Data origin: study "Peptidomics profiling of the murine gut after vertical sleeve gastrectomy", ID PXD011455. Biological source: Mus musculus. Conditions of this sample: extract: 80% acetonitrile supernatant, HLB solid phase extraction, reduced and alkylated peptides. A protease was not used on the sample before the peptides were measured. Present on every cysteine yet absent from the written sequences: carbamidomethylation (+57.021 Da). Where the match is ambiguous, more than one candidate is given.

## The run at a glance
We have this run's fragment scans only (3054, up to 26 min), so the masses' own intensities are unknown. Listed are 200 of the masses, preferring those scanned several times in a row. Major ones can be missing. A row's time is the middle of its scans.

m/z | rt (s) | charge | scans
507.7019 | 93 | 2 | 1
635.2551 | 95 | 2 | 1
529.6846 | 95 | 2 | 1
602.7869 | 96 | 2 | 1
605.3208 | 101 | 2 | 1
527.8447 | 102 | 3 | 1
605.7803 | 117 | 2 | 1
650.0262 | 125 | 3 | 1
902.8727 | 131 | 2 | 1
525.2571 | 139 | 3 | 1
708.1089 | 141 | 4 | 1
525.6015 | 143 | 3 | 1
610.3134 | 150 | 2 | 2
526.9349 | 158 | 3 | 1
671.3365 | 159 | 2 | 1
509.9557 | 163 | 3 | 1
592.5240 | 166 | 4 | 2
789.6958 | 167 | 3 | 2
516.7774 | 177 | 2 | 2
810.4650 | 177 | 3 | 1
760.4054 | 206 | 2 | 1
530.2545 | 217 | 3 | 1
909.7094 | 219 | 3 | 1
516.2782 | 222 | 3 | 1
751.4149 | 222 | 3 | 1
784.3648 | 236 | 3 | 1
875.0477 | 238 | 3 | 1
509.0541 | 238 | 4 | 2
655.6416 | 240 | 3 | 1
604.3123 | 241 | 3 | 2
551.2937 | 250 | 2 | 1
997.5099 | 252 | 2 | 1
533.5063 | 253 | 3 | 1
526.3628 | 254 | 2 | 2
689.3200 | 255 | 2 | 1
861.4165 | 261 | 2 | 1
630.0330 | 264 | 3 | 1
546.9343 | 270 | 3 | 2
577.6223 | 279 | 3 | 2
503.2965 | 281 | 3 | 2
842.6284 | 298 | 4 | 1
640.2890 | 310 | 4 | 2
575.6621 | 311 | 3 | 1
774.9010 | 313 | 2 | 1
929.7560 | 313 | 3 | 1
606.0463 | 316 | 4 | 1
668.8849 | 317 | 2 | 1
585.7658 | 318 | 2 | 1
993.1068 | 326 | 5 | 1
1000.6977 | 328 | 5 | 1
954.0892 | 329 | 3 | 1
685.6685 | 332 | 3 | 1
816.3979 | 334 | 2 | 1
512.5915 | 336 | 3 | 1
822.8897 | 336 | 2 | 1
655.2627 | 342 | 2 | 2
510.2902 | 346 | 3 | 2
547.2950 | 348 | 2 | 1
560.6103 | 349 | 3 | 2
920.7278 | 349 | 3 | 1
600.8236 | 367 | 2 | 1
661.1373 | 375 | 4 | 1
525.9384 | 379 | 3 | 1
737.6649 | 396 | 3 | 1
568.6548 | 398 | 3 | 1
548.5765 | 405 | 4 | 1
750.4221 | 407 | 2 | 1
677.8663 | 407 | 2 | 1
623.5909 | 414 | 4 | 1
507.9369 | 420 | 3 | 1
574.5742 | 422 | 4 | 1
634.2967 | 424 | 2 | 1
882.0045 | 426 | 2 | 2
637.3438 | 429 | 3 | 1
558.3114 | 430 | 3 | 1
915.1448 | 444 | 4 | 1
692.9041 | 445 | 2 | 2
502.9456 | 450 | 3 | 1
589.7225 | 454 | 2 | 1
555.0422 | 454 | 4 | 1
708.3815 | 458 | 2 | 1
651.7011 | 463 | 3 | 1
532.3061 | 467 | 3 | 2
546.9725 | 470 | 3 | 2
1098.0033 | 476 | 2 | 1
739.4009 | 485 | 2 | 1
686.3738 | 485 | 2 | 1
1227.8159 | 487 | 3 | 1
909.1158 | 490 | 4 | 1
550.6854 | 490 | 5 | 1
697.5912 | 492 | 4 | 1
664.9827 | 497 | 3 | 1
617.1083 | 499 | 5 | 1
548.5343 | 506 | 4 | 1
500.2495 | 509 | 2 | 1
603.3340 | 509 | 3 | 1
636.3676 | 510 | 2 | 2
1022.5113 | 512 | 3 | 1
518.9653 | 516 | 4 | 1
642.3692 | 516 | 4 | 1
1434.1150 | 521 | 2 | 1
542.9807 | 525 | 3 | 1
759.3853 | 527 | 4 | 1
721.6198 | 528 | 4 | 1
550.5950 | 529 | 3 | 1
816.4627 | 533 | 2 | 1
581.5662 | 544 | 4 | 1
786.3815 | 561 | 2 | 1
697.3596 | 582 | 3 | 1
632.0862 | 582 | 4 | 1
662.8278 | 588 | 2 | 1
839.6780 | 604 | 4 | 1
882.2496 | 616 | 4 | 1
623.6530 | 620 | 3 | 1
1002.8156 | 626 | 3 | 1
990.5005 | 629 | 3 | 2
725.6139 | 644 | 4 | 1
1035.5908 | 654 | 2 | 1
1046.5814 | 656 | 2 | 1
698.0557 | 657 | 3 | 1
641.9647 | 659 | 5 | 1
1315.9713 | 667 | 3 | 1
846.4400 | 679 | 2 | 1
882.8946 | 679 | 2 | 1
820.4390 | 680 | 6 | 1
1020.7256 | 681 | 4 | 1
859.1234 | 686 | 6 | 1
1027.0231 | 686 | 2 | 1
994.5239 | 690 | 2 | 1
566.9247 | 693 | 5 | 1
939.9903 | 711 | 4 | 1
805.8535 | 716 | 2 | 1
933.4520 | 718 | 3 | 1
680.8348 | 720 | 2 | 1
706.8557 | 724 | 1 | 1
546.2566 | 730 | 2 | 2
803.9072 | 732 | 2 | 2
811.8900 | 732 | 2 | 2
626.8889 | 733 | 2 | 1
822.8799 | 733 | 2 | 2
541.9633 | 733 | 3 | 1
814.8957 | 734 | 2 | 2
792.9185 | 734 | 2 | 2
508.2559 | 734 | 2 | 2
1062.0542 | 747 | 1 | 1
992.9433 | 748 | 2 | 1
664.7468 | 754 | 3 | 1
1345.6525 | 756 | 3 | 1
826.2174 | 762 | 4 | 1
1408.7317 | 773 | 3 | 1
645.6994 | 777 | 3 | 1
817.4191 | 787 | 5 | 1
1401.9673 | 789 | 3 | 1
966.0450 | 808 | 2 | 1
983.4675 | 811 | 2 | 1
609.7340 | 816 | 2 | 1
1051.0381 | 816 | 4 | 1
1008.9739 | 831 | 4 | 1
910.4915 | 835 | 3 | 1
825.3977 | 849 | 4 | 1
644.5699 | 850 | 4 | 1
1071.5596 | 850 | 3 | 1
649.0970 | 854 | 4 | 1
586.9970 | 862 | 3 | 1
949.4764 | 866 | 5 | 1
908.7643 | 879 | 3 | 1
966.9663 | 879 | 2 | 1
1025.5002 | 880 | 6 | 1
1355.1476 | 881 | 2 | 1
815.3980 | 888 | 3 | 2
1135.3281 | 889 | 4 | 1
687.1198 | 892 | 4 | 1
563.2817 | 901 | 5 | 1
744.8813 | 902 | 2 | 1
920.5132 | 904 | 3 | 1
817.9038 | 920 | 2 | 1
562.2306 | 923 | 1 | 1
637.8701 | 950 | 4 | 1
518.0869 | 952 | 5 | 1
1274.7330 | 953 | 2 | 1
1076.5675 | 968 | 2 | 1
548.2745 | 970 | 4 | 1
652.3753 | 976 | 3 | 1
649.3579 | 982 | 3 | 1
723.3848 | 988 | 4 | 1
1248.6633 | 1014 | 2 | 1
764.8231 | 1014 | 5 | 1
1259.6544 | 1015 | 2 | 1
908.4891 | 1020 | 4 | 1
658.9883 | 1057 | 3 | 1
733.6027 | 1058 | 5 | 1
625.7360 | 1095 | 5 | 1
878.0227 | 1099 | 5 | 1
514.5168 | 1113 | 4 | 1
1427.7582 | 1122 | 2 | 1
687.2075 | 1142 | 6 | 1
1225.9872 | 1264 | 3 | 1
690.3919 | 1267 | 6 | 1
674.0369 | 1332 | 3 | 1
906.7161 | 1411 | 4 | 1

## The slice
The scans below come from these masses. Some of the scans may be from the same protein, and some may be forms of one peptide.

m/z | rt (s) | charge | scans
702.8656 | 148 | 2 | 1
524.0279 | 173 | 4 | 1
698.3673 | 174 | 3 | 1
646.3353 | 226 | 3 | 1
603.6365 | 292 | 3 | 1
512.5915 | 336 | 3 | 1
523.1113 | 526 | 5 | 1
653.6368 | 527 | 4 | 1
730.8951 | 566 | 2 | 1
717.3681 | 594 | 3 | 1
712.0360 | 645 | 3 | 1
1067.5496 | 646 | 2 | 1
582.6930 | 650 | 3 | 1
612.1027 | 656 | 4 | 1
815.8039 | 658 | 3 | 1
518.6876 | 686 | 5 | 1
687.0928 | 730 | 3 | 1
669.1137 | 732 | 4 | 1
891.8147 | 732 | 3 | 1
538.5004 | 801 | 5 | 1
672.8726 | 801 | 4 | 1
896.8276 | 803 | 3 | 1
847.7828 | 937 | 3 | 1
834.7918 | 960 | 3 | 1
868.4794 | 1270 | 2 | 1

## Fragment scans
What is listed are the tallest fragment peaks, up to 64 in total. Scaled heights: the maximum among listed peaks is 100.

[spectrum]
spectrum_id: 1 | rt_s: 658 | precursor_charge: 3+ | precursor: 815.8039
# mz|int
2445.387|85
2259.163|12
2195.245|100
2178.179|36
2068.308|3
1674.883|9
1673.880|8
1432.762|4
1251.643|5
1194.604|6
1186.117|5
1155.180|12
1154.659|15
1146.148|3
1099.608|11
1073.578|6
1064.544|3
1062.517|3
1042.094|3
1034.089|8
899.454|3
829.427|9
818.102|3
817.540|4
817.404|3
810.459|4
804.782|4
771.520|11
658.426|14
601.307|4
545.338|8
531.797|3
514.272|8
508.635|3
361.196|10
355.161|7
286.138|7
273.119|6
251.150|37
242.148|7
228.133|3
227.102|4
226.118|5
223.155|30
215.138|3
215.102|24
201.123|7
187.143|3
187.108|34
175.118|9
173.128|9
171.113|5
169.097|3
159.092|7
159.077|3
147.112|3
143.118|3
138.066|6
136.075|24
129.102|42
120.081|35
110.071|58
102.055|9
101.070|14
Peak annotations: 545.338 y5 | 658.426 y6 | 771.520 y7 | 1034.089 y18^2 | 2195.245 y19 | 1154.659 y20^2 | 251.150 b2 | 1432.762 b12 | 1674.883 b14 | 215.138 y2-18 | 1146.148 y20-17^2 | 361.196 b3-18 | 829.427 b14-17^2 | 223.155 a2 | 2445.387 precursor | 101.070 Imm-Q | 102.055 Imm-E | 110.071 Imm-H
First choice: HLQLAIRNDEELNKLLGRVTI
Confidence: 0.90
Competing matches: none found
From: Histone H2A type 1-B (H2ac4, C0HKE1) (or a close relative)

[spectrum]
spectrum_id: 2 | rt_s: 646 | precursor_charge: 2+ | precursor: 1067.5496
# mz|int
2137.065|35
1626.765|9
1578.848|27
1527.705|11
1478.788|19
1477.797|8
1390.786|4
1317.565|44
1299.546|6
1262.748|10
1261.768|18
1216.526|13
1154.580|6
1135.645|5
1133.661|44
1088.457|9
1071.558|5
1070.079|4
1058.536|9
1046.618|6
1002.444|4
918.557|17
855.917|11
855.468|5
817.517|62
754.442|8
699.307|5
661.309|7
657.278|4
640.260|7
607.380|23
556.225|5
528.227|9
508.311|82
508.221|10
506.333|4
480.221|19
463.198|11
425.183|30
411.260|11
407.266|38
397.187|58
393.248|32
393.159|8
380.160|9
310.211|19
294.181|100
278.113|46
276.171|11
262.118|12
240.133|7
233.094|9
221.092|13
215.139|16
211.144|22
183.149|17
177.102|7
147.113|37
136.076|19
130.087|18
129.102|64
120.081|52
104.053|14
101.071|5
Peak annotations: 147.113 y1 | 294.181 y2 | 407.266 y3 | 508.311 y4 | 607.380 y5 | 817.517 y7 | 918.557 y8 | 1046.618 y9 | 1133.661 y10 | 1261.768 y11 | 1390.786 y12 | 1477.797 y13 | 1578.848 y14 | 855.468 y15^2 | 221.092 b2 | 278.113 b3 | 425.183 b4 | 556.225 b5 | 657.278 b6 | 1088.457 b10 | 1216.526 b11 | 1317.565 b12 | 1527.705 b14 | 1626.765 b15 | 129.102 y1-18 | 130.087 y1-17 | 276.171 y2-18 | 1299.546 b12-18 | 699.307 b13-17^2 | 855.917 b16-17^2 | 397.187 a4 | 528.227 a5 | 1058.536 precursor-18^2 | 183.149 internal PL-28 | 211.144 internal PL | 215.139 internal TL | 233.094 internal MT | 262.118 internal GGF | 310.211 internal PLV | 393.159 internal GGFM | 411.260 internal TPLV | 101.071 Imm-Q | 104.053 Imm-M | 120.081 Imm-F | 136.076 Imm-Y
First choice: YGGFMTSEKSQTPLVTLFK
Confidence: 0.99
Competing matches: none found
From: Pro-opiomelanocortin (Pomc, P01193)

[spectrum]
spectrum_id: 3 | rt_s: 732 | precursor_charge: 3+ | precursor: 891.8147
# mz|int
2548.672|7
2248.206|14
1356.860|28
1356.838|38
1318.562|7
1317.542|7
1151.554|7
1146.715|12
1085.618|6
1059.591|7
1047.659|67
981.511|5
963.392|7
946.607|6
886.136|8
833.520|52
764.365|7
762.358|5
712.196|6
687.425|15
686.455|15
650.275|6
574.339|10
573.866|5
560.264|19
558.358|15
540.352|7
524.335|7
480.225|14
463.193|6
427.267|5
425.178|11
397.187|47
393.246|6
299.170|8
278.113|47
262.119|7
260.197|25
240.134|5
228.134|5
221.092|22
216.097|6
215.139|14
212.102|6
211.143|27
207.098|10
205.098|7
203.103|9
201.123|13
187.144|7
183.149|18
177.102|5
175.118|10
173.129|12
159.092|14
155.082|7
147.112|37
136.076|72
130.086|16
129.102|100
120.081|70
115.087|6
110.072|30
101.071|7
Against scan 2, this peptide measures about 539.34 Da heavier. Recurring here: scan 2's b2, b3, b4 and y1. Moved by the same mass: scan 2's y2 to 833.520 (y7 here), y3 to 946.607 (y8 here), y4 to 1047.659 (y9 here), y5 to 1146.715 (y10 here), y7 to 1356.860 (y12 here).
Peak annotations: 147.112 y1 | 260.197 y2 | 187.144 y3^2 | 558.358 y5 | 686.455 y6 | 833.520 y7 | 946.607 y8 | 1047.659 y9 | 524.335 y9^2 | 1146.715 y10 | 573.866 y10^2 | 1356.860 y12 | 221.092 b2 | 278.113 b3 | 425.178 b4 | 764.365 b14^2 | 129.102 y1-18 | 130.086 y1-17 | 397.187 a4 | 886.136 precursor-17^3 | 173.129 internal VT-28 | 177.102 internal GF-28 | 183.149 internal PL-28 | 201.123 internal VT | 205.098 internal GF | 211.143 internal PL | 215.139 internal TL | 216.097 internal SQ | 262.119 internal GGF | 299.170 internal NAI | 427.267 internal KNAI | 101.071 Imm-Q | 120.081 Imm-F | 136.076 Imm-Y
First choice: YGGFMTSEKSQTPLVTLFKNAIIK
Confidence: 0.99
Competing matches: none found
From: Pro-opiomelanocortin (Pomc, P01193)

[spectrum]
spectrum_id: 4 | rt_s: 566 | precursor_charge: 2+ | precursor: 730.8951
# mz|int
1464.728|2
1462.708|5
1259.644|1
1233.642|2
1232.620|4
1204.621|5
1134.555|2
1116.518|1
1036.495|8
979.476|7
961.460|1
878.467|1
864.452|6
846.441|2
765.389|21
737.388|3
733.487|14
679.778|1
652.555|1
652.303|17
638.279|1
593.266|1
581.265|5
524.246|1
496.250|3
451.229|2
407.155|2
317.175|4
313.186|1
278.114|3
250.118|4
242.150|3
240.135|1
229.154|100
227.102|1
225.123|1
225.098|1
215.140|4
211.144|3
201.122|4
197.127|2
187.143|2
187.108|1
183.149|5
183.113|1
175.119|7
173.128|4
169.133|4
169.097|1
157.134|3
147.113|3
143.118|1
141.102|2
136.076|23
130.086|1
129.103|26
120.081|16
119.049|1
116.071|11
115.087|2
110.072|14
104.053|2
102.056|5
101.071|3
Peak annotations: 229.154 y2 | 524.246 b5 | 581.265 b6 | 652.303 b7 | 765.389 b8 | 864.452 b9 | 979.476 b10 | 1036.495 b11 | 1232.620 b13 | 211.144 y2-18 | 846.441 b9-18 | 961.460 b10-18 | 157.134 a2 | 496.250 a5 | 737.388 a8 | 1204.621 a13 | 169.133 internal PV-28 | 197.127 internal PV | 225.098 internal SH | 242.150 internal GAI | 110.072 Imm-H
First choice: ALDSHGAIVDGPVPI
Confidence: 0.99
Competing matches: none found
From: Cadherin-17 (Cdh17, Q9R100)

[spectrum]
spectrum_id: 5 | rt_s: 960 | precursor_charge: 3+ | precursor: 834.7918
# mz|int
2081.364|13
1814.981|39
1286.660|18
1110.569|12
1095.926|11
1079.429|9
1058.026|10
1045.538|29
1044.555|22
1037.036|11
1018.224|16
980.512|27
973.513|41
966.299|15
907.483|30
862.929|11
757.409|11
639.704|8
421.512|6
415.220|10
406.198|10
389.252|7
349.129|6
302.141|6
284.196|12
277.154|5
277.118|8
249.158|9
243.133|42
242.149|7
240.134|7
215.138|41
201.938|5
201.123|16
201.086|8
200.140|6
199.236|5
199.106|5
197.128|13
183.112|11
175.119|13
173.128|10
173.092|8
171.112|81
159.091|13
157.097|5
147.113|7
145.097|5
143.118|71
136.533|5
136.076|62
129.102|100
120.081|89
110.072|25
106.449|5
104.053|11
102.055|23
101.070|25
Peak annotations: 147.113 y1 | 389.252 y3 | 973.513 y9 | 1044.555 y10 | 1286.660 y12 | 907.483 y17^2 | 171.112 b2 | 284.196 b3 | 129.102 y1-18 | 1037.036 y19-17^2 | 143.118 a2 | 242.149 internal LAG | 406.198 internal LEY | 415.220 internal LTAE | 102.055 Imm-E | 136.076 Imm-Y
First choice: AVLEYLTAEILELAGNAARDNKK
Confidence: 0.90
Competing matches: none found
From: Histone H2A type 1-B (H2ac4, C0HKE1) (or a close relative)

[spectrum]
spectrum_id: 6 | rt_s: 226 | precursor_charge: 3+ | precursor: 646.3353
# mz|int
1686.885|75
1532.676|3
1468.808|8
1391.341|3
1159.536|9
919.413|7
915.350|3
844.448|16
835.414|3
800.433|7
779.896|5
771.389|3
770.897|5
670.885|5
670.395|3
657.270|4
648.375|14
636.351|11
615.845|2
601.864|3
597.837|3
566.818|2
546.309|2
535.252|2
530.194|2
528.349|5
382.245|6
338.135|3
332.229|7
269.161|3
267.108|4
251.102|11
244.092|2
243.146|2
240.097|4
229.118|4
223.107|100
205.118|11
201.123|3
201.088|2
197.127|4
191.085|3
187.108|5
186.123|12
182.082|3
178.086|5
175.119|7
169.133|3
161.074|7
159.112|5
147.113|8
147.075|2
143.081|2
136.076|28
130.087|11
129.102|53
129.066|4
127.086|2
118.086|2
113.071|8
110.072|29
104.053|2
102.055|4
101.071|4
Peak annotations: 147.113 y1 | 332.229 y3 | 528.349 y5 | 601.864 y10^2 | 670.395 y11^2 | 1468.808 y12 | 800.433 y13^2 | 1686.885 y14 | 251.102 b2 | 338.135 b3 | 129.102 y1-18 | 130.087 y1-17 | 223.107 a2 | 169.133 internal PV-28 | 186.123 internal GK | 197.127 internal PV | 267.108 internal EH | 382.245 internal GKPV | 102.055 Imm-E | 104.053 Imm-M | 110.072 Imm-H | 136.076 Imm-Y
First choice: SYSMEHFRWGKPVGKK
Confidence: 0.99
Competing matches: none found
From: Pro-opiomelanocortin (Pomc, P01193)

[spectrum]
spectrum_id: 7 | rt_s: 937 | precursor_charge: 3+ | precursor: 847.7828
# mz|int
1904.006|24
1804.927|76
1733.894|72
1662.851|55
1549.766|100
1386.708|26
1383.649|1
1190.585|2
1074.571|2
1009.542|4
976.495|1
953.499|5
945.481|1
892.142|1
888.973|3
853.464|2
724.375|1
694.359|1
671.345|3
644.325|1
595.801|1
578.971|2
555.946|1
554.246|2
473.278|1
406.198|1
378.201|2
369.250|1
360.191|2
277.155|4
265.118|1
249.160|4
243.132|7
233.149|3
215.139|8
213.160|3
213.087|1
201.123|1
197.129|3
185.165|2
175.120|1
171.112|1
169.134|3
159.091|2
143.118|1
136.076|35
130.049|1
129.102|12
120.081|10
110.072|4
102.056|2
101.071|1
Peak annotations: 233.149 y2 | 1190.585 b12 | 595.801 b12^2 | 644.325 b13^2 | 1386.708 b14 | 1549.766 b15 | 1662.851 b16 | 1733.894 b17 | 1804.927 b18 | 1904.006 b19 | 102.056 y1-18 | 215.139 y2-18 | 378.201 y3-18 | 143.118 internal AV-28 | 169.134 internal PV-28 | 171.112 internal AV | 185.165 internal VL-28 | 197.129 internal PV | 213.160 internal VL | 243.132 internal LE | 249.160 internal YL-28 | 277.155 internal YL | 360.191 internal PVY | 406.198 internal LEY | 473.278 internal PVYL | 136.076 Imm-Y
First choice: KGNYSERVGAGAPVYLAAVLEYLT
Confidence: 0.90
Competing matches: none found
From: Histone H2A type 1-B (H2ac4, C0HKE1) (or a close relative)

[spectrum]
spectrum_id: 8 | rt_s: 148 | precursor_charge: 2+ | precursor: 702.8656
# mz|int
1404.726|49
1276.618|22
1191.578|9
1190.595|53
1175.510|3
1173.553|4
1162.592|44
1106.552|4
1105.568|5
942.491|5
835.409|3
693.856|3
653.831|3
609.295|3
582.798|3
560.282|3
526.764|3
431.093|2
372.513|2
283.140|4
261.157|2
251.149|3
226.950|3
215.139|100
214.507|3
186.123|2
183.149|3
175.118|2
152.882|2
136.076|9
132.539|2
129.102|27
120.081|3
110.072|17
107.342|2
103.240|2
Peak annotations: 215.139 y2 | 942.491 y10 | 1105.568 y11 | 1276.618 y13 | 186.123 b2 | 835.409 b7 | 560.282 b11^2 | 1190.595 b12 | 283.140 b3-17 | 1173.553 b12-17 | 1162.592 a12 | 693.856 precursor-18^2 | 1404.726 precursor | 136.076 Imm-Y
First choice: KGNYSERVGAGAPV
Confidence: 0.99
Competing matches: none found
From: Histone H2A type 1-B (H2ac4, C0HKE1) (or a close relative)

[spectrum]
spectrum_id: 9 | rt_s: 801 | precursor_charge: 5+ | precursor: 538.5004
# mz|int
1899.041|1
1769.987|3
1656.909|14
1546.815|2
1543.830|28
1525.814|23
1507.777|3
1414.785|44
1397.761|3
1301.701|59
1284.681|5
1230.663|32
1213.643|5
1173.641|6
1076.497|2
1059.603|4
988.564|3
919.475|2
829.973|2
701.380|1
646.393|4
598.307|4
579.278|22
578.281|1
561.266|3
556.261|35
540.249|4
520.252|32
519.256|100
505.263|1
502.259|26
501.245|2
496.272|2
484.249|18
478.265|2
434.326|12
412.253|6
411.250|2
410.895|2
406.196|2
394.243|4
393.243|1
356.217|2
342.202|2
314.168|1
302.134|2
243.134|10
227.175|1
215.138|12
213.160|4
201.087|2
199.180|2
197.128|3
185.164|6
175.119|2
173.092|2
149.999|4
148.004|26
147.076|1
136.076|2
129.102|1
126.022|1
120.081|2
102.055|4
Peak annotations: 175.119 y1 | 646.393 y5 | 988.564 y8 | 1059.603 y9 | 1173.641 y10 | 1230.663 y11 | 410.895 y11^3 | 1301.701 y12 | 1414.785 y13 | 1543.830 y14 | 1656.909 y15 | 1769.987 y16 | 1899.041 y17 | 213.160 b2 | 342.202 b3 | 505.263 b4 | 919.475 b8 | 1213.643 y11-17 | 1284.681 y12-17 | 1397.761 y13-17 | 1525.814 y14-18 | 701.380 b6-18 | 185.164 a2 | 173.092 internal TA | 197.128 internal LT-18 | 199.180 internal IL-28 | 201.087 internal AE | 215.138 internal LT | 227.175 internal IL | 243.134 internal LE | 302.134 internal TAE | 314.168 internal AEI | 356.217 internal EIL | 406.196 internal LEY | 102.055 Imm-E | 136.076 Imm-Y
First choice: VLEYLTAEILELAGNAARDNKKTR
Confidence: 0.99
Competing matches: none found
From: Histone H2A type 1-B (H2ac4, C0HKE1) (or a close relative)

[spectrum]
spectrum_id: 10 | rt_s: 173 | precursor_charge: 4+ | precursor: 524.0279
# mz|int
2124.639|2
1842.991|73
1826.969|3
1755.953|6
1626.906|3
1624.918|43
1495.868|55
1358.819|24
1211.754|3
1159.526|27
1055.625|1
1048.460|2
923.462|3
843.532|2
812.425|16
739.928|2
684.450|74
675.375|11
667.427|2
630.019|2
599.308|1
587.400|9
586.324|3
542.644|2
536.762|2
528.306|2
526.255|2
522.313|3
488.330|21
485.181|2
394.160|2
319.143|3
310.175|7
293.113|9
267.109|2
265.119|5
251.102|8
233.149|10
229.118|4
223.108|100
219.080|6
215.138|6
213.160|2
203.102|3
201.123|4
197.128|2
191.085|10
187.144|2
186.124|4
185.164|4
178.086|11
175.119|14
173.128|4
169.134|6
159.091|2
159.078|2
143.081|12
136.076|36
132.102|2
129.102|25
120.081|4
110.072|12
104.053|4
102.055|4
Compared with scan 6, the neutral mass is about 156.10 Da heavier. The peaks in common include that scan's b2. Moved by the same mass: scan 6's y3 to 488.330 (y4 here), y5 to 684.450 (y6 here), y12 to 1624.918 (y13 here), y14 to 1842.991 (y15 here).
Peak annotations: 175.119 y1 | 488.330 y4 | 587.400 y5 | 684.450 y6 | 1211.754 y10 | 1358.819 y11 | 1495.868 y12 | 1624.918 y13 | 1755.953 y14 | 1842.991 y15 | 251.102 b2 | 667.427 y6-17 | 739.928 y12-17^2 | 223.108 a2 | 169.134 internal PV-28 | 186.124 internal GK | 191.085 internal SM-28 | 197.128 internal PV | 219.080 internal SM | 267.109 internal EH | 485.181 internal SMEH | 528.306 internal RWGK | 102.055 Imm-E | 104.053 Imm-M | 110.072 Imm-H | 120.081 Imm-F | 136.076 Imm-Y | 159.091 Imm-W
First choice: SYSMEHFRWGKPVGKKR
Confidence: 0.99
Competing matches: none found
From: Pro-opiomelanocortin (Pomc, P01193)

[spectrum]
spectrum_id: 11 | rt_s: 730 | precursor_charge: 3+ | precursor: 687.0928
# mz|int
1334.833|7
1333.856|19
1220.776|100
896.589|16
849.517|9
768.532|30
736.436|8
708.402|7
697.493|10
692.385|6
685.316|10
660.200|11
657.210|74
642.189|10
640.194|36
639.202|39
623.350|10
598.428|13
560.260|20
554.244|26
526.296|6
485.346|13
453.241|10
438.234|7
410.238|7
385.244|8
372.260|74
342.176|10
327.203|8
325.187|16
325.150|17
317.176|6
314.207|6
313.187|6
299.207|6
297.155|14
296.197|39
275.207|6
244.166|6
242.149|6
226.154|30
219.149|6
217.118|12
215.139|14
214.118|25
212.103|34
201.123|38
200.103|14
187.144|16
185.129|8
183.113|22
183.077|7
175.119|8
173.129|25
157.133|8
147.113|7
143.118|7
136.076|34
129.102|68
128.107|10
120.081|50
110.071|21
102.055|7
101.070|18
Peak annotations: 147.113 y1 | 275.207 y2 | 372.260 y3 | 485.346 y4 | 598.428 y5 | 697.493 y6 | 768.532 y7 | 896.589 y8 | 1220.776 y11 | 1333.856 y12 | 201.123 b2 | 314.207 b3 | 385.244 b4 | 129.102 y1-18 | 183.113 b2-18 | 296.197 b3-18 | 708.402 b8-18 | 173.129 a2 | 214.118 internal GGV | 313.187 internal IAQ | 325.187 internal LPN | 327.203 internal GGVL | 342.176 internal QGGV | 453.241 internal PNIQ | 623.350 internal PNIQAV | 101.070 Imm-Q
First choice: VTIAQGGVLPNIQAVLLPKK
Confidence: 0.99
Competing matches: none found
From: Histone H2A type 1-B (H2ac4, C0HKE1) (or a close relative)

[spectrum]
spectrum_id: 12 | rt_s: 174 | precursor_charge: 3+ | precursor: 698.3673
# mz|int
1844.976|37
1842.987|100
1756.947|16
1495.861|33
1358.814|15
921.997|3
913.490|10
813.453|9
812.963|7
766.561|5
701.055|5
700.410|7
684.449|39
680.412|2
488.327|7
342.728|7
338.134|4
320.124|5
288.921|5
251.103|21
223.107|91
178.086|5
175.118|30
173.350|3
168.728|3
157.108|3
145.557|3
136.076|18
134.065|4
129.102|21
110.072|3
The same neutral mass as scan 10, at another charge and at about the same time. Shared peaks include that scan's b2, y1, y4, y6, y11, y12 and y15.
Peak annotations: 175.118 y1 | 488.327 y4 | 684.449 y6 | 342.728 y6^2 | 1358.814 y11 | 1495.861 y12 | 812.963 y13^2 | 1842.987 y15 | 921.997 y15^2 | 251.103 b2 | 338.134 b3 | 157.108 y1-18 | 913.490 y15-17^2 | 320.124 b3-18 | 223.107 a2 | 110.072 Imm-H | 136.076 Imm-Y
First choice: SYSMEHFRWGKPVGKKR
Confidence: 0.99
Competing matches: none found
From: Pro-opiomelanocortin (Pomc, P01193)

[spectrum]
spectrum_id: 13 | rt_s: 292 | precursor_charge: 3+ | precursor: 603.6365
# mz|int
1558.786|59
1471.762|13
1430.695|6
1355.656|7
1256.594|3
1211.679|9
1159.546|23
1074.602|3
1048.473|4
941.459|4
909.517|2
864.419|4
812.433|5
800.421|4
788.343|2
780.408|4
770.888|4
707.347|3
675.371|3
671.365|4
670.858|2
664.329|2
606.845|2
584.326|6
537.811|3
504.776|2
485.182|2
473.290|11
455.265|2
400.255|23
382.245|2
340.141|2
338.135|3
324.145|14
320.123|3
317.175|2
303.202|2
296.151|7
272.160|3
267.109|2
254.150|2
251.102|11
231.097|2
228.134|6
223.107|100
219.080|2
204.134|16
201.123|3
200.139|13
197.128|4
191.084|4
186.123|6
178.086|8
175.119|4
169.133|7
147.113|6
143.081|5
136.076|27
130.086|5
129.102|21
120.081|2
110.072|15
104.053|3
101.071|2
Compared with scan 6, the neutral mass is about 128.10 Da lighter. Shared peaks include that scan's b2, b3 and y1. Moved by the same mass, divided by the ion's charge: scan 6's y3 to 204.134 (y2 here), y5 to 400.255 (y4 here), y10^2 to 537.811 (y9^2 here), y14 to 1558.786 (y13 here).
Peak annotations: 147.113 y1 | 204.134 y2 | 303.202 y3 | 400.255 y4 | 537.811 y9^2 | 1211.679 y10 | 670.858 y11^2 | 1471.762 y12 | 1558.786 y13 | 251.102 b2 | 338.135 b3 | 129.102 y1-18 | 130.086 y1-17 | 186.123 y2-18 | 382.245 y4-18 | 770.888 y13-18^2 | 320.123 b3-18 | 223.107 a2 | 169.133 internal PV-28 | 191.084 internal SM-28 | 197.128 internal PV | 219.080 internal SM | 254.150 internal PVG | 267.109 internal EH | 485.182 internal SMEH | 104.053 Imm-M | 110.072 Imm-H | 120.081 Imm-F | 136.076 Imm-Y
First choice: SYSMEHFRWGKPVGK
Confidence: 0.99
Competing matches: none found
From: Pro-opiomelanocortin (Pomc, P01193)

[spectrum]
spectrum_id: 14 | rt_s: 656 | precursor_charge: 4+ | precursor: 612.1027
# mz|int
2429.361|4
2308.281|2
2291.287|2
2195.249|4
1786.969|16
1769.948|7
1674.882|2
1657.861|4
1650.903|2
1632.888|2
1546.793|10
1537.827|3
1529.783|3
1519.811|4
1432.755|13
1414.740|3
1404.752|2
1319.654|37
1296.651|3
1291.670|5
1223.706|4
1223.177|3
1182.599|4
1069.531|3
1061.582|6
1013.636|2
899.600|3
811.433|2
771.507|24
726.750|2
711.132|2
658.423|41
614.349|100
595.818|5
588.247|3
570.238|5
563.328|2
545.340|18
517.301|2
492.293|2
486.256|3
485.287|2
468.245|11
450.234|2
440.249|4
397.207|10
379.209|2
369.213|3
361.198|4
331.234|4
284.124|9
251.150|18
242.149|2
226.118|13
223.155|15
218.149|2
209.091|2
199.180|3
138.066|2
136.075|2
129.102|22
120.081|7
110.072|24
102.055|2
The same neutral mass as scan 1, at another charge and at about the same time. The peaks in common include that scan's b2, b12, b14, y5, y6, y7 and y19.
Peak annotations: 545.340 y5 | 658.423 y6 | 771.507 y7 | 899.600 y8 | 1013.636 y9 | 2195.249 y19 | 251.150 b2 | 379.209 b3 | 492.293 b4 | 563.328 b5 | 1061.582 b9 | 595.818 b10^2 | 1319.654 b11 | 1432.755 b12 | 1546.793 b13 | 1674.882 b14 | 2291.287 y20-17 | 361.198 b3-18 | 1414.740 b12-18 | 1657.861 b14-17 | 1769.948 b15-18 | 223.155 a2 | 1291.670 a11 | 1404.752 a12 | 242.149 internal LQ | 102.055 Imm-E | 110.072 Imm-H
First choice: HLQLAIRNDEELNKLLGRVTI
Confidence: 0.99
Competing matches: none found
From: Histone H2A type 1-B (H2ac4, C0HKE1) (or a close relative)

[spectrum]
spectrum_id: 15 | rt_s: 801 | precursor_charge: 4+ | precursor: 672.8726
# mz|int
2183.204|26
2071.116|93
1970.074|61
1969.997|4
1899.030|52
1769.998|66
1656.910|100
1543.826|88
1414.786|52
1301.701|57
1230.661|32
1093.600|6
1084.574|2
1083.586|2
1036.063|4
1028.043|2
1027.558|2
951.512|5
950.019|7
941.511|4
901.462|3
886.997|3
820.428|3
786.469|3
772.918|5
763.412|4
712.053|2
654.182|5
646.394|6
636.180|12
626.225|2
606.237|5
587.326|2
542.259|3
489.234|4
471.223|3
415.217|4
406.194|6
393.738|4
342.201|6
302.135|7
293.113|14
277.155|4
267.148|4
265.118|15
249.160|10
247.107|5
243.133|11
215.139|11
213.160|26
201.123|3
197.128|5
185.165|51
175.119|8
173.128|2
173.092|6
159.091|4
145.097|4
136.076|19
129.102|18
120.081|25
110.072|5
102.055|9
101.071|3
Same neutral mass as scan 9, in a different charge state and at about the same time. Recurring here: scan 9's y5, y11, y12, y13, y14, y15, y16 and y17.
Peak annotations: 175.119 y1 | 646.394 y5 | 587.326 y10^2 | 1230.661 y11 | 1301.701 y12 | 1414.786 y13 | 1543.826 y14 | 1656.910 y15 | 1769.998 y16 | 1899.030 y17 | 950.019 y17^2 | 1970.074 y18 | 2071.116 y19 | 1036.063 y19^2 | 213.160 b2 | 342.201 b3 | 763.412 y14-18^2 | 941.511 y17-17^2 | 1027.558 y19-17^2 | 901.462 b8-18 | 185.165 a2 | 145.097 internal TA-28 | 173.092 internal TA | 197.128 internal LT-18 | 215.139 internal LT | 243.133 internal LE | 249.160 internal YL-28 | 265.118 internal EY-28 | 277.155 internal YL | 293.113 internal EY | 302.135 internal TAE | 406.194 internal LEY | 415.217 internal LTAE | 102.055 Imm-E | 136.076 Imm-Y
First choice: VLEYLTAEILELAGNAARDNKKTR
Confidence: 0.99
Competing matches: none found
From: Histone H2A type 1-B (H2ac4, C0HKE1) (or a close relative)

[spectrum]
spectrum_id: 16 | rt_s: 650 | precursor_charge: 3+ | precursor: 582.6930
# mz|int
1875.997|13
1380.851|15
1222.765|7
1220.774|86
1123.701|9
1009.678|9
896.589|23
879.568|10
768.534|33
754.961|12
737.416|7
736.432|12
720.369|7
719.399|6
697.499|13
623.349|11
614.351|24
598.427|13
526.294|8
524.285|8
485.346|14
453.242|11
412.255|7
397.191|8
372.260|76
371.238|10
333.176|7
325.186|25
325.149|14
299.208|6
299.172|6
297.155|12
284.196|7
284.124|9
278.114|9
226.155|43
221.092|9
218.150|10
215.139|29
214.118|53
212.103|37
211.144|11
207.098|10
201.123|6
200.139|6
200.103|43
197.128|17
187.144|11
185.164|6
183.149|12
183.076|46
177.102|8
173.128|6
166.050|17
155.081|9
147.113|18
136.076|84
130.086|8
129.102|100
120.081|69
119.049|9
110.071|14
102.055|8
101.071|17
Relative to scan 11, this peptide measures about 313.20 Da lighter. Shared peaks include that scan's y1, y3, y4, y5, y6, y7, y8 and y11.
Peak annotations: 147.113 y1 | 372.260 y3 | 485.346 y4 | 598.427 y5 | 697.499 y6 | 768.534 y7 | 896.589 y8 | 1009.678 y9 | 1123.701 y10 | 1220.774 y11 | 200.103 b2 | 526.294 b6 | 623.349 b7 | 129.102 y1-18 | 130.086 y1-17 | 879.568 y8-17 | 183.076 b2-17 | 720.369 b8-17 | 214.118 internal GGV | 284.196 internal AVL | 299.172 internal QAV | 325.186 internal LPN | 412.255 internal IQAV | 453.242 internal PNIQ | 524.285 internal PNIQA | 101.071 Imm-Q
First choice: AQGGVLPNIQAVLLPKK
Confidence: 0.99
Competing matches: none found
From: Histone H2A type 1-B (H2ac4, C0HKE1) (or a close relative)

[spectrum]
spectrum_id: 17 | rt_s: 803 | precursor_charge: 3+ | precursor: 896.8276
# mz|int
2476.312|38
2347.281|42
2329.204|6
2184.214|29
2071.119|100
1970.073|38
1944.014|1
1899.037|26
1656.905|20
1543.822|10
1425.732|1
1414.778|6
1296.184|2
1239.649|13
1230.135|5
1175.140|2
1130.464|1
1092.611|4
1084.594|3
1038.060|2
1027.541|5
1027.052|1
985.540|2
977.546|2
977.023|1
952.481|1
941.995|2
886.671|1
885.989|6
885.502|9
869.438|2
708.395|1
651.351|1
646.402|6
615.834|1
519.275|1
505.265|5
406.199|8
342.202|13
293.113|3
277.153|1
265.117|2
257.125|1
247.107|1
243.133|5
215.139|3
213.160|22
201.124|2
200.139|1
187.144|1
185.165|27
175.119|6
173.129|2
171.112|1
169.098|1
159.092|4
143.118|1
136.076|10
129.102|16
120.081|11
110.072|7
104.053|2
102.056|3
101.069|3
The same neutral mass as scan 15, in a different charge state and at about the same time. Recurring here: scan 15's y1, y5, y13, y14, y15, y17, y18 and y19.
Peak annotations: 175.119 y1 | 646.402 y5 | 615.834 y11^2 | 651.351 y12^2 | 1414.778 y13 | 1543.822 y14 | 1656.905 y15 | 885.502 y16^2 | 1899.037 y17 | 1970.073 y18 | 985.540 y18^2 | 2071.119 y19 | 2184.214 y20 | 1092.611 y20^2 | 2347.281 y21 | 2476.312 y22 | 213.160 b2 | 342.202 b3 | 505.265 b4 | 977.023 y18-17^2 | 1027.052 y19-18^2 | 1027.541 y19-17^2 | 1230.135 y22-17^2 | 185.165 a2 | 187.144 internal LT-28 | 215.139 internal LT | 243.133 internal LE | 257.125 internal NAA | 265.117 internal EY-28 | 277.153 internal YL | 293.113 internal EY | 406.199 internal LEY | 102.056 Imm-E | 136.076 Imm-Y
First choice: VLEYLTAEILELAGNAARDNKKTR
Confidence: 0.99
Competing matches: none found
From: Histone H2A type 1-B (H2ac4, C0HKE1) (or a close relative)

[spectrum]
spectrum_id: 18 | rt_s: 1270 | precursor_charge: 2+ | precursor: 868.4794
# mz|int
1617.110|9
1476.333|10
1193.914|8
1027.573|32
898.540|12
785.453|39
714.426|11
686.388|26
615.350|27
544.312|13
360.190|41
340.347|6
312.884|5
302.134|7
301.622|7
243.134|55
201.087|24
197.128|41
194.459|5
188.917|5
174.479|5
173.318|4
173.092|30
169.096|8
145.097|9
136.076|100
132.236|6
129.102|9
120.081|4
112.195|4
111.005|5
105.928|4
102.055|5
Peak annotations: 169.096 b2 | 544.312 b5 | 615.350 b6 | 686.388 b7 | 785.453 b8 | 898.540 b9 | 1027.573 b10 | 243.134 y2-18 | 145.097 internal TA-28 | 173.092 internal TA | 197.128 internal PV | 201.087 internal AE | 302.134 internal TAE | 360.190 internal PVY | 102.055 Imm-E | 136.076 Imm-Y
First choice: APVYLAAVLEYLTAEI
Confidence: 0.90
Competing matches: none found
From: Histone H2A type 1-B (H2ac4, C0HKE1) (or a close relative)

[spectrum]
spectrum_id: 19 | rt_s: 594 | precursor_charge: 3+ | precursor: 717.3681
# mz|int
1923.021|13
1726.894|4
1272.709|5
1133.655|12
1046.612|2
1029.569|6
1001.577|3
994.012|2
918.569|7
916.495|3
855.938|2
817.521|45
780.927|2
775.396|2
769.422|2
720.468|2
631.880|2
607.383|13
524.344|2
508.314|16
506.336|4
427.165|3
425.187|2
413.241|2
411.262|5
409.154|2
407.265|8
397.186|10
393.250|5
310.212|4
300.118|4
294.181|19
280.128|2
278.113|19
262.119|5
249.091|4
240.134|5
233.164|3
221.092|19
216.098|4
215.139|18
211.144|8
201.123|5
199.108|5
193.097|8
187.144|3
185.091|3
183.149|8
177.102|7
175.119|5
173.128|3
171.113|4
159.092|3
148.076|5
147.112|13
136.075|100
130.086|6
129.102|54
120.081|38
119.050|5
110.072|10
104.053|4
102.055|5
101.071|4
Compared with scan 2, the neutral mass is about 16.00 Da heavier. Shared peaks include that scan's y2, y3, y4, y5, y7, y8, y9 and y10.
Peak annotations: 147.112 y1 | 294.181 y2 | 407.265 y3 | 508.314 y4 | 607.383 y5 | 720.468 y6 | 817.521 y7 | 918.569 y8 | 1046.612 y9 | 1133.655 y10 | 994.012 y18^2 | 221.092 b2 | 278.113 b3 | 425.187 b4 | 129.102 y1-18 | 130.086 y1-17 | 780.927 y14-18^2 | 1923.021 y18-64 | 193.097 a2 | 397.186 a4 | 171.113 internal TP-28 | 173.128 internal VT-28 | 183.149 internal PL-28 | 187.144 internal TL-28 | 199.108 internal TP | 201.123 internal VT | 211.144 internal PL | 215.139 internal TL | 216.098 internal SQ | 249.091 internal M(+15.99)T | 262.119 internal GGF | 310.212 internal PLV | 409.154 internal GGFM(+15.99) | 411.262 internal TPLV | 524.344 internal PLVTL | 101.071 Imm-Q | 102.055 Imm-E | 104.053 Imm-M | 120.081 Imm-F | 136.075 Imm-Y
First choice: YGGFM(+15.99)TSEKSQTPLVTLFK
Confidence: 0.99
Competing matches: none found
From: Pro-opiomelanocortin (Pomc, P01193)

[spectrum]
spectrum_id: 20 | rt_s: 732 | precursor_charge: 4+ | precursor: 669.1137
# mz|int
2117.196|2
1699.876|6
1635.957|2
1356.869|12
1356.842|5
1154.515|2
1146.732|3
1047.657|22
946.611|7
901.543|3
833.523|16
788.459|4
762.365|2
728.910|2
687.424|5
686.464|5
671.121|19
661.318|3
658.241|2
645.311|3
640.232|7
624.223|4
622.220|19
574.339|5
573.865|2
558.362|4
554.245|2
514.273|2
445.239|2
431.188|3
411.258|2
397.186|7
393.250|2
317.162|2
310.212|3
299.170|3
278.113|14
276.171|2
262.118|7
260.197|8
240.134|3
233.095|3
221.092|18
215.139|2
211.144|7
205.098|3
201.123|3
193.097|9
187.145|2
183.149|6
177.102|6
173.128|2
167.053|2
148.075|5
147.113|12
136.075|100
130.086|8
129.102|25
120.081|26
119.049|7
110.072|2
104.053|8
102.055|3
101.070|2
The same neutral mass as scan 3, in a different charge state and at about the same time. Shared peaks include that scan's y5, y6, y7, y8, y9, y10, y10^2 and y12.
Peak annotations: 147.113 y1 | 260.197 y2 | 187.145 y3^2 | 558.362 y5 | 686.464 y6 | 833.523 y7 | 946.611 y8 | 1047.657 y9 | 1146.732 y10 | 573.865 y10^2 | 1356.869 y12 | 221.092 b2 | 278.113 b3 | 129.102 y1-18 | 130.086 y1-17 | 193.097 a2 | 173.128 internal VT-28 | 177.102 internal GF-28 | 183.149 internal PL-28 | 201.123 internal VT | 205.098 internal GF | 211.144 internal PL | 215.139 internal TL | 233.095 internal MT | 262.118 internal GGF | 276.171 internal FK | 299.170 internal NAI | 310.212 internal PLV | 411.258 internal TPLV | 445.239 internal KSQT | 101.070 Imm-Q | 102.055 Imm-E | 104.053 Imm-M | 120.081 Imm-F | 136.075 Imm-Y
First choice: YGGFMTSEKSQTPLVTLFKNAIIK
Confidence: 0.99
Competing matches: none found
From: Pro-opiomelanocortin (Pomc, P01193)

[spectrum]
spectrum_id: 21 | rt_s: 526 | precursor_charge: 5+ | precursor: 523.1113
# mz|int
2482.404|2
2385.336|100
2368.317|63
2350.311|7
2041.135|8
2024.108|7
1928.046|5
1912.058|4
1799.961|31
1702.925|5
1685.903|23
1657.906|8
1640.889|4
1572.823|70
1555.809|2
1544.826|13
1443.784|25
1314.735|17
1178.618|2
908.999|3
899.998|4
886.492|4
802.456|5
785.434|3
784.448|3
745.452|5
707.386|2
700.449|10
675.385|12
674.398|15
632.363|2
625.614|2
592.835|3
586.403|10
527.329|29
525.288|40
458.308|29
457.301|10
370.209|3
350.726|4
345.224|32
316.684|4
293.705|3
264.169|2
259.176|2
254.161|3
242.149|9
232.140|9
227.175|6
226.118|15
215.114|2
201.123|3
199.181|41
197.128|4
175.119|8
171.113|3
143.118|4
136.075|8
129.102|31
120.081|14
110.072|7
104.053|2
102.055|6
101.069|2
Peak annotations: 175.119 y1 | 232.140 y2 | 345.224 y3 | 458.308 y4 | 586.403 y5 | 293.705 y5^2 | 700.449 y6 | 350.726 y6^2 | 785.434 y13^2 | 2385.336 y20 | 227.175 b2 | 899.998 b15^2 | 1912.058 b16 | 215.114 y2-17 | 2368.317 y20-17 | 199.181 a2 | 143.118 internal LG-28 | 171.113 internal LG | 242.149 internal LQ | 254.161 internal PR | 632.363 internal PRHLQ | 102.055 Imm-E | 110.072 Imm-H
First choice: IIPRHLQLAIRNDEELNKLLGR
Confidence: 0.90
Competing matches: none found
From: Histone H2A type 1-B (H2ac4, C0HKE1) (or a close relative)

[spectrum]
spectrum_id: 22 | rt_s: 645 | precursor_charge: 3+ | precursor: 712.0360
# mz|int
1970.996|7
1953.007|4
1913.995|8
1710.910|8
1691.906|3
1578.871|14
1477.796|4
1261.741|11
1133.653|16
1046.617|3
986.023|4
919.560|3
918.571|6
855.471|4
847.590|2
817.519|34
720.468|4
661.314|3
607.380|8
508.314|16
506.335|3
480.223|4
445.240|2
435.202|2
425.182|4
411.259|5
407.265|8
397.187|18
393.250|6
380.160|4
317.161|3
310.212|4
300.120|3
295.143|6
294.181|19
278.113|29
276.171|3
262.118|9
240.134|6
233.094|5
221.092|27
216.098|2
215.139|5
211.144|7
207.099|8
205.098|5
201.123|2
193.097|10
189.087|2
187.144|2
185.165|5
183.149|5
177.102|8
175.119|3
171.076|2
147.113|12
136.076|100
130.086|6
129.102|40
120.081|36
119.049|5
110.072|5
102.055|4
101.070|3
Same neutral mass as scan 2, in a different charge state and at about the same time. Shared peaks include that scan's y5, y7, y8, y9, y10, y11, y14 and y15^2.
Peak annotations: 147.113 y1 | 294.181 y2 | 407.265 y3 | 508.314 y4 | 607.380 y5 | 720.468 y6 | 817.519 y7 | 918.571 y8 | 1046.617 y9 | 1133.653 y10 | 1261.741 y11 | 1578.871 y14 | 855.471 y15^2 | 1913.995 y17 | 986.023 y18^2 | 221.092 b2 | 278.113 b3 | 425.182 b4 | 129.102 y1-18 | 130.086 y1-17 | 276.171 y2-18 | 1691.906 y15-18 | 1953.007 y18-18 | 193.097 a2 | 397.187 a4 | 171.076 internal TS-18 | 177.102 internal GF-28 | 183.149 internal PL-28 | 187.144 internal TL-28 | 189.087 internal TS | 201.123 internal VT | 205.098 internal GF | 211.144 internal PL | 215.139 internal TL | 216.098 internal SQ | 233.094 internal MT | 262.118 internal GGF | 310.212 internal PLV | 411.259 internal TPLV | 445.240 internal KSQT | 101.070 Imm-Q | 102.055 Imm-E | 120.081 Imm-F | 136.076 Imm-Y
First choice: YGGFMTSEKSQTPLVTLFK
Confidence: 0.99
Competing matches: none found
From: Pro-opiomelanocortin (Pomc, P01193)

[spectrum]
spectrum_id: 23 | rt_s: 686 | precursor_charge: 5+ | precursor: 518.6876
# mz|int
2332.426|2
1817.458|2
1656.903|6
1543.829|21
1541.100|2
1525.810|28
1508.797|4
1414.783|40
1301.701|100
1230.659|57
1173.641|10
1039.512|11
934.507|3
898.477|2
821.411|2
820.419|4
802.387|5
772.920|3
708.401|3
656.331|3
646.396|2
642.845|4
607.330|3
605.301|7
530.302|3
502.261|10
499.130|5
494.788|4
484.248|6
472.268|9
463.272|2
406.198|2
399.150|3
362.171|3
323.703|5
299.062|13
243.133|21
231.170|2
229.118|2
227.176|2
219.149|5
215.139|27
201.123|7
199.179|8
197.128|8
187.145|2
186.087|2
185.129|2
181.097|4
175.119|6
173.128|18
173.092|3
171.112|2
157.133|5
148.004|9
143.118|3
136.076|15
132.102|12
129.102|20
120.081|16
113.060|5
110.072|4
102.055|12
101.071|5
Against scan 17, this peptide measures about 99.06 Da lighter. Recurring here: scan 17's y1, y5, y13, y14 and y15. Shifted by that mass: scan 17's b4 to 406.198 (b3 here).
Peak annotations: 175.119 y1 | 646.396 y5 | 323.703 y5^2 | 494.788 y8^2 | 530.302 y9^2 | 1173.641 y10 | 1230.659 y11 | 1301.701 y12 | 1414.783 y13 | 472.268 y13^3 | 1543.829 y14 | 1656.903 y15 | 243.133 b2 | 406.198 b3 | 820.419 b7 | 607.330 y11-17^2 | 642.845 y12-17^2 | 1525.810 y14-18 | 802.387 b7-18 | 215.139 a2 | 157.133 internal LA-28 | 173.092 internal TA | 185.129 internal LA | 186.087 internal NA | 199.179 internal IL-28 | 227.176 internal IL | 102.055 Imm-E | 136.076 Imm-Y
First choice: LEYLTAEILELAGNAARDNKKTR
Confidence: 0.99
Competing matches: none found
From: Histone H2A type 1-B (H2ac4, C0HKE1) (or a close relative)

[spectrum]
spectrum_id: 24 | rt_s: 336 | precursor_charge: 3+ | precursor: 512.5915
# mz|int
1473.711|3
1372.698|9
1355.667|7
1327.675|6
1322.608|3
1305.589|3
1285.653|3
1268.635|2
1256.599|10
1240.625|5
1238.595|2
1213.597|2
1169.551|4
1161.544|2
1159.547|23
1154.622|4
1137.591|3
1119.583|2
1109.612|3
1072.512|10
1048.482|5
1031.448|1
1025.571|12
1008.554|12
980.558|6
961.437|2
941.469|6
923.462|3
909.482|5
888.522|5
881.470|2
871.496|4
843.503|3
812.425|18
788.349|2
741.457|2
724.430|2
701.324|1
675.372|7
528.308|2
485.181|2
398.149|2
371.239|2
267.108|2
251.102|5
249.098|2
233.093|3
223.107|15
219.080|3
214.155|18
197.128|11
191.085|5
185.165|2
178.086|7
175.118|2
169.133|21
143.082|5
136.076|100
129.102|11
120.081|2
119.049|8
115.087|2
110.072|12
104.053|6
Peak annotations: 214.155 y2 | 741.457 y6 | 888.522 y7 | 1025.571 y8 | 1154.622 y9 | 1285.653 y10 | 1372.698 y11 | 251.102 b2 | 1322.608 b10 | 724.430 y6-17 | 871.496 y7-17 | 1008.554 y8-17 | 1137.591 y9-17 | 1268.635 y10-17 | 1355.667 y11-17 | 233.093 b2-18 | 1305.589 b10-17 | 701.324 b11-18^2 | 223.107 a2 | 191.085 internal SM-28 | 219.080 internal SM | 249.098 internal EH-18 | 267.108 internal EH | 398.149 internal MEH | 485.181 internal SMEH | 104.053 Imm-M | 110.072 Imm-H | 120.081 Imm-F | 136.076 Imm-Y
First choice: YSMEHFRWGKPV-(-0.98)
Confidence: 0.99
Competing matches: none found
From: Pro-opiomelanocortin (Pomc, P01193)

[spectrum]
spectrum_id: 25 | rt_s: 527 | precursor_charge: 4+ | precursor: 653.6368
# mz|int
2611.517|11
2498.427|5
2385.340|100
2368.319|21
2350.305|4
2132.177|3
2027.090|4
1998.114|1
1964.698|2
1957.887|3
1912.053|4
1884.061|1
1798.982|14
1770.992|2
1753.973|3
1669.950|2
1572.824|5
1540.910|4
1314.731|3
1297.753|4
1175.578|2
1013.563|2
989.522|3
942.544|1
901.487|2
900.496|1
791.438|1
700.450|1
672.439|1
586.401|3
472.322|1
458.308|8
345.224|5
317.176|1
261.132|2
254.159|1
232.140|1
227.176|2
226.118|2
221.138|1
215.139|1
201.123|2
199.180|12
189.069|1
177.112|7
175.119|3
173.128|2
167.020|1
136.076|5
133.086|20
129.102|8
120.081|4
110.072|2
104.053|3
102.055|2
Same neutral mass as scan 21, at another charge and at about the same time. Recurring here: scan 21's b16, y1, y2, y3, y4, y5, y6 and y20.
Peak annotations: 175.119 y1 | 232.140 y2 | 345.224 y3 | 458.308 y4 | 586.401 y5 | 700.450 y6 | 1753.973 y15 | 2132.177 y18 | 2385.340 y20 | 2498.427 y21 | 227.176 b2 | 1540.910 b13 | 1669.950 b14 | 1798.982 b15 | 1912.053 b16 | 1013.563 b17^2 | 2368.319 y20-17 | 199.180 a2 | 1770.992 a15 | 2611.517 precursor | 254.159 internal PR | 102.055 Imm-E | 110.072 Imm-H
First choice: IIPRHLQLAIRNDEELNKLLGR
Confidence: 0.99
Competing matches: none found
From: Histone H2A type 1-B (H2ac4, C0HKE1) (or a close relative)

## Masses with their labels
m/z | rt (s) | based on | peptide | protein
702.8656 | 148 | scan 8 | KGNYSERVGAGAPV | H2ac4 (or a close relative)
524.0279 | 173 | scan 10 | SYSMEHFRWGKPVGKKR | Pomc
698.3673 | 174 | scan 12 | SYSMEHFRWGKPVGKKR | Pomc
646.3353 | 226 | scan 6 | SYSMEHFRWGKPVGKK | Pomc
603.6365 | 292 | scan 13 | SYSMEHFRWGKPVGK | Pomc
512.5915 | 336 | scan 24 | YSMEHFRWGKPV-(-0.98) | Pomc
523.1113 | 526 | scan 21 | IIPRHLQLAIRNDEELNKLLGR | H2ac4 (or a close relative)
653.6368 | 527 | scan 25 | IIPRHLQLAIRNDEELNKLLGR | H2ac4 (or a close relative)
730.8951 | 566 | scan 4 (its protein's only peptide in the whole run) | ALDSHGAIVDGPVPI | Cdh17 (rests on one peptide)
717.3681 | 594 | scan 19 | YGGFM(+15.99)TSEKSQTPLVTLFK | Pomc
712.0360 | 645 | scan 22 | YGGFMTSEKSQTPLVTLFK | Pomc
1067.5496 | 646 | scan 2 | YGGFMTSEKSQTPLVTLFK | Pomc
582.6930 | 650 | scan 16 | AQGGVLPNIQAVLLPKK | H2ac4 (or a close relative)
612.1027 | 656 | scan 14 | HLQLAIRNDEELNKLLGRVTI | H2ac4 (or a close relative)
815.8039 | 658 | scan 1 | HLQLAIRNDEELNKLLGRVTI | H2ac4 (or a close relative)
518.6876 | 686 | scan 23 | LEYLTAEILELAGNAARDNKKTR | H2ac4 (or a close relative)
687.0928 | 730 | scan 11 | VTIAQGGVLPNIQAVLLPKK | H2ac4 (or a close relative)
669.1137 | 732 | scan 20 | YGGFMTSEKSQTPLVTLFKNAIIK | Pomc
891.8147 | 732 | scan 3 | YGGFMTSEKSQTPLVTLFKNAIIK | Pomc
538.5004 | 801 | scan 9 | VLEYLTAEILELAGNAARDNKKTR | H2ac4 (or a close relative)
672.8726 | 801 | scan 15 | VLEYLTAEILELAGNAARDNKKTR | H2ac4 (or a close relative)
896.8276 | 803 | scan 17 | VLEYLTAEILELAGNAARDNKKTR | H2ac4 (or a close relative)
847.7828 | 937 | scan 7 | KGNYSERVGAGAPVYLAAVLEYLT | H2ac4 (or a close relative)
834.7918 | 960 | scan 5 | AVLEYLTAEILELAGNAARDNKK | H2ac4 (or a close relative)
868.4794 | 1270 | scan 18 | APVYLAAVLEYLTAEI | H2ac4 (or a close relative)

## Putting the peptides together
- Scans 1, 5, 7, 8, 9, 11, 14, 15, 16, 17, 18, 21, 23 and 25: 10 peptides of Histone H2A type 1-B (H2ac4, C0HKE1). These scans cover residues 37-120 of its 130 residues. Each could also come from a close relative.
- Scans 2, 3, 6, 10, 12, 13, 19, 20, 22 and 24: 6 peptides of Pro-opiomelanocortin (Pomc, P01193). These scans cover residues 124-140 and 205-228 of its 235 residues.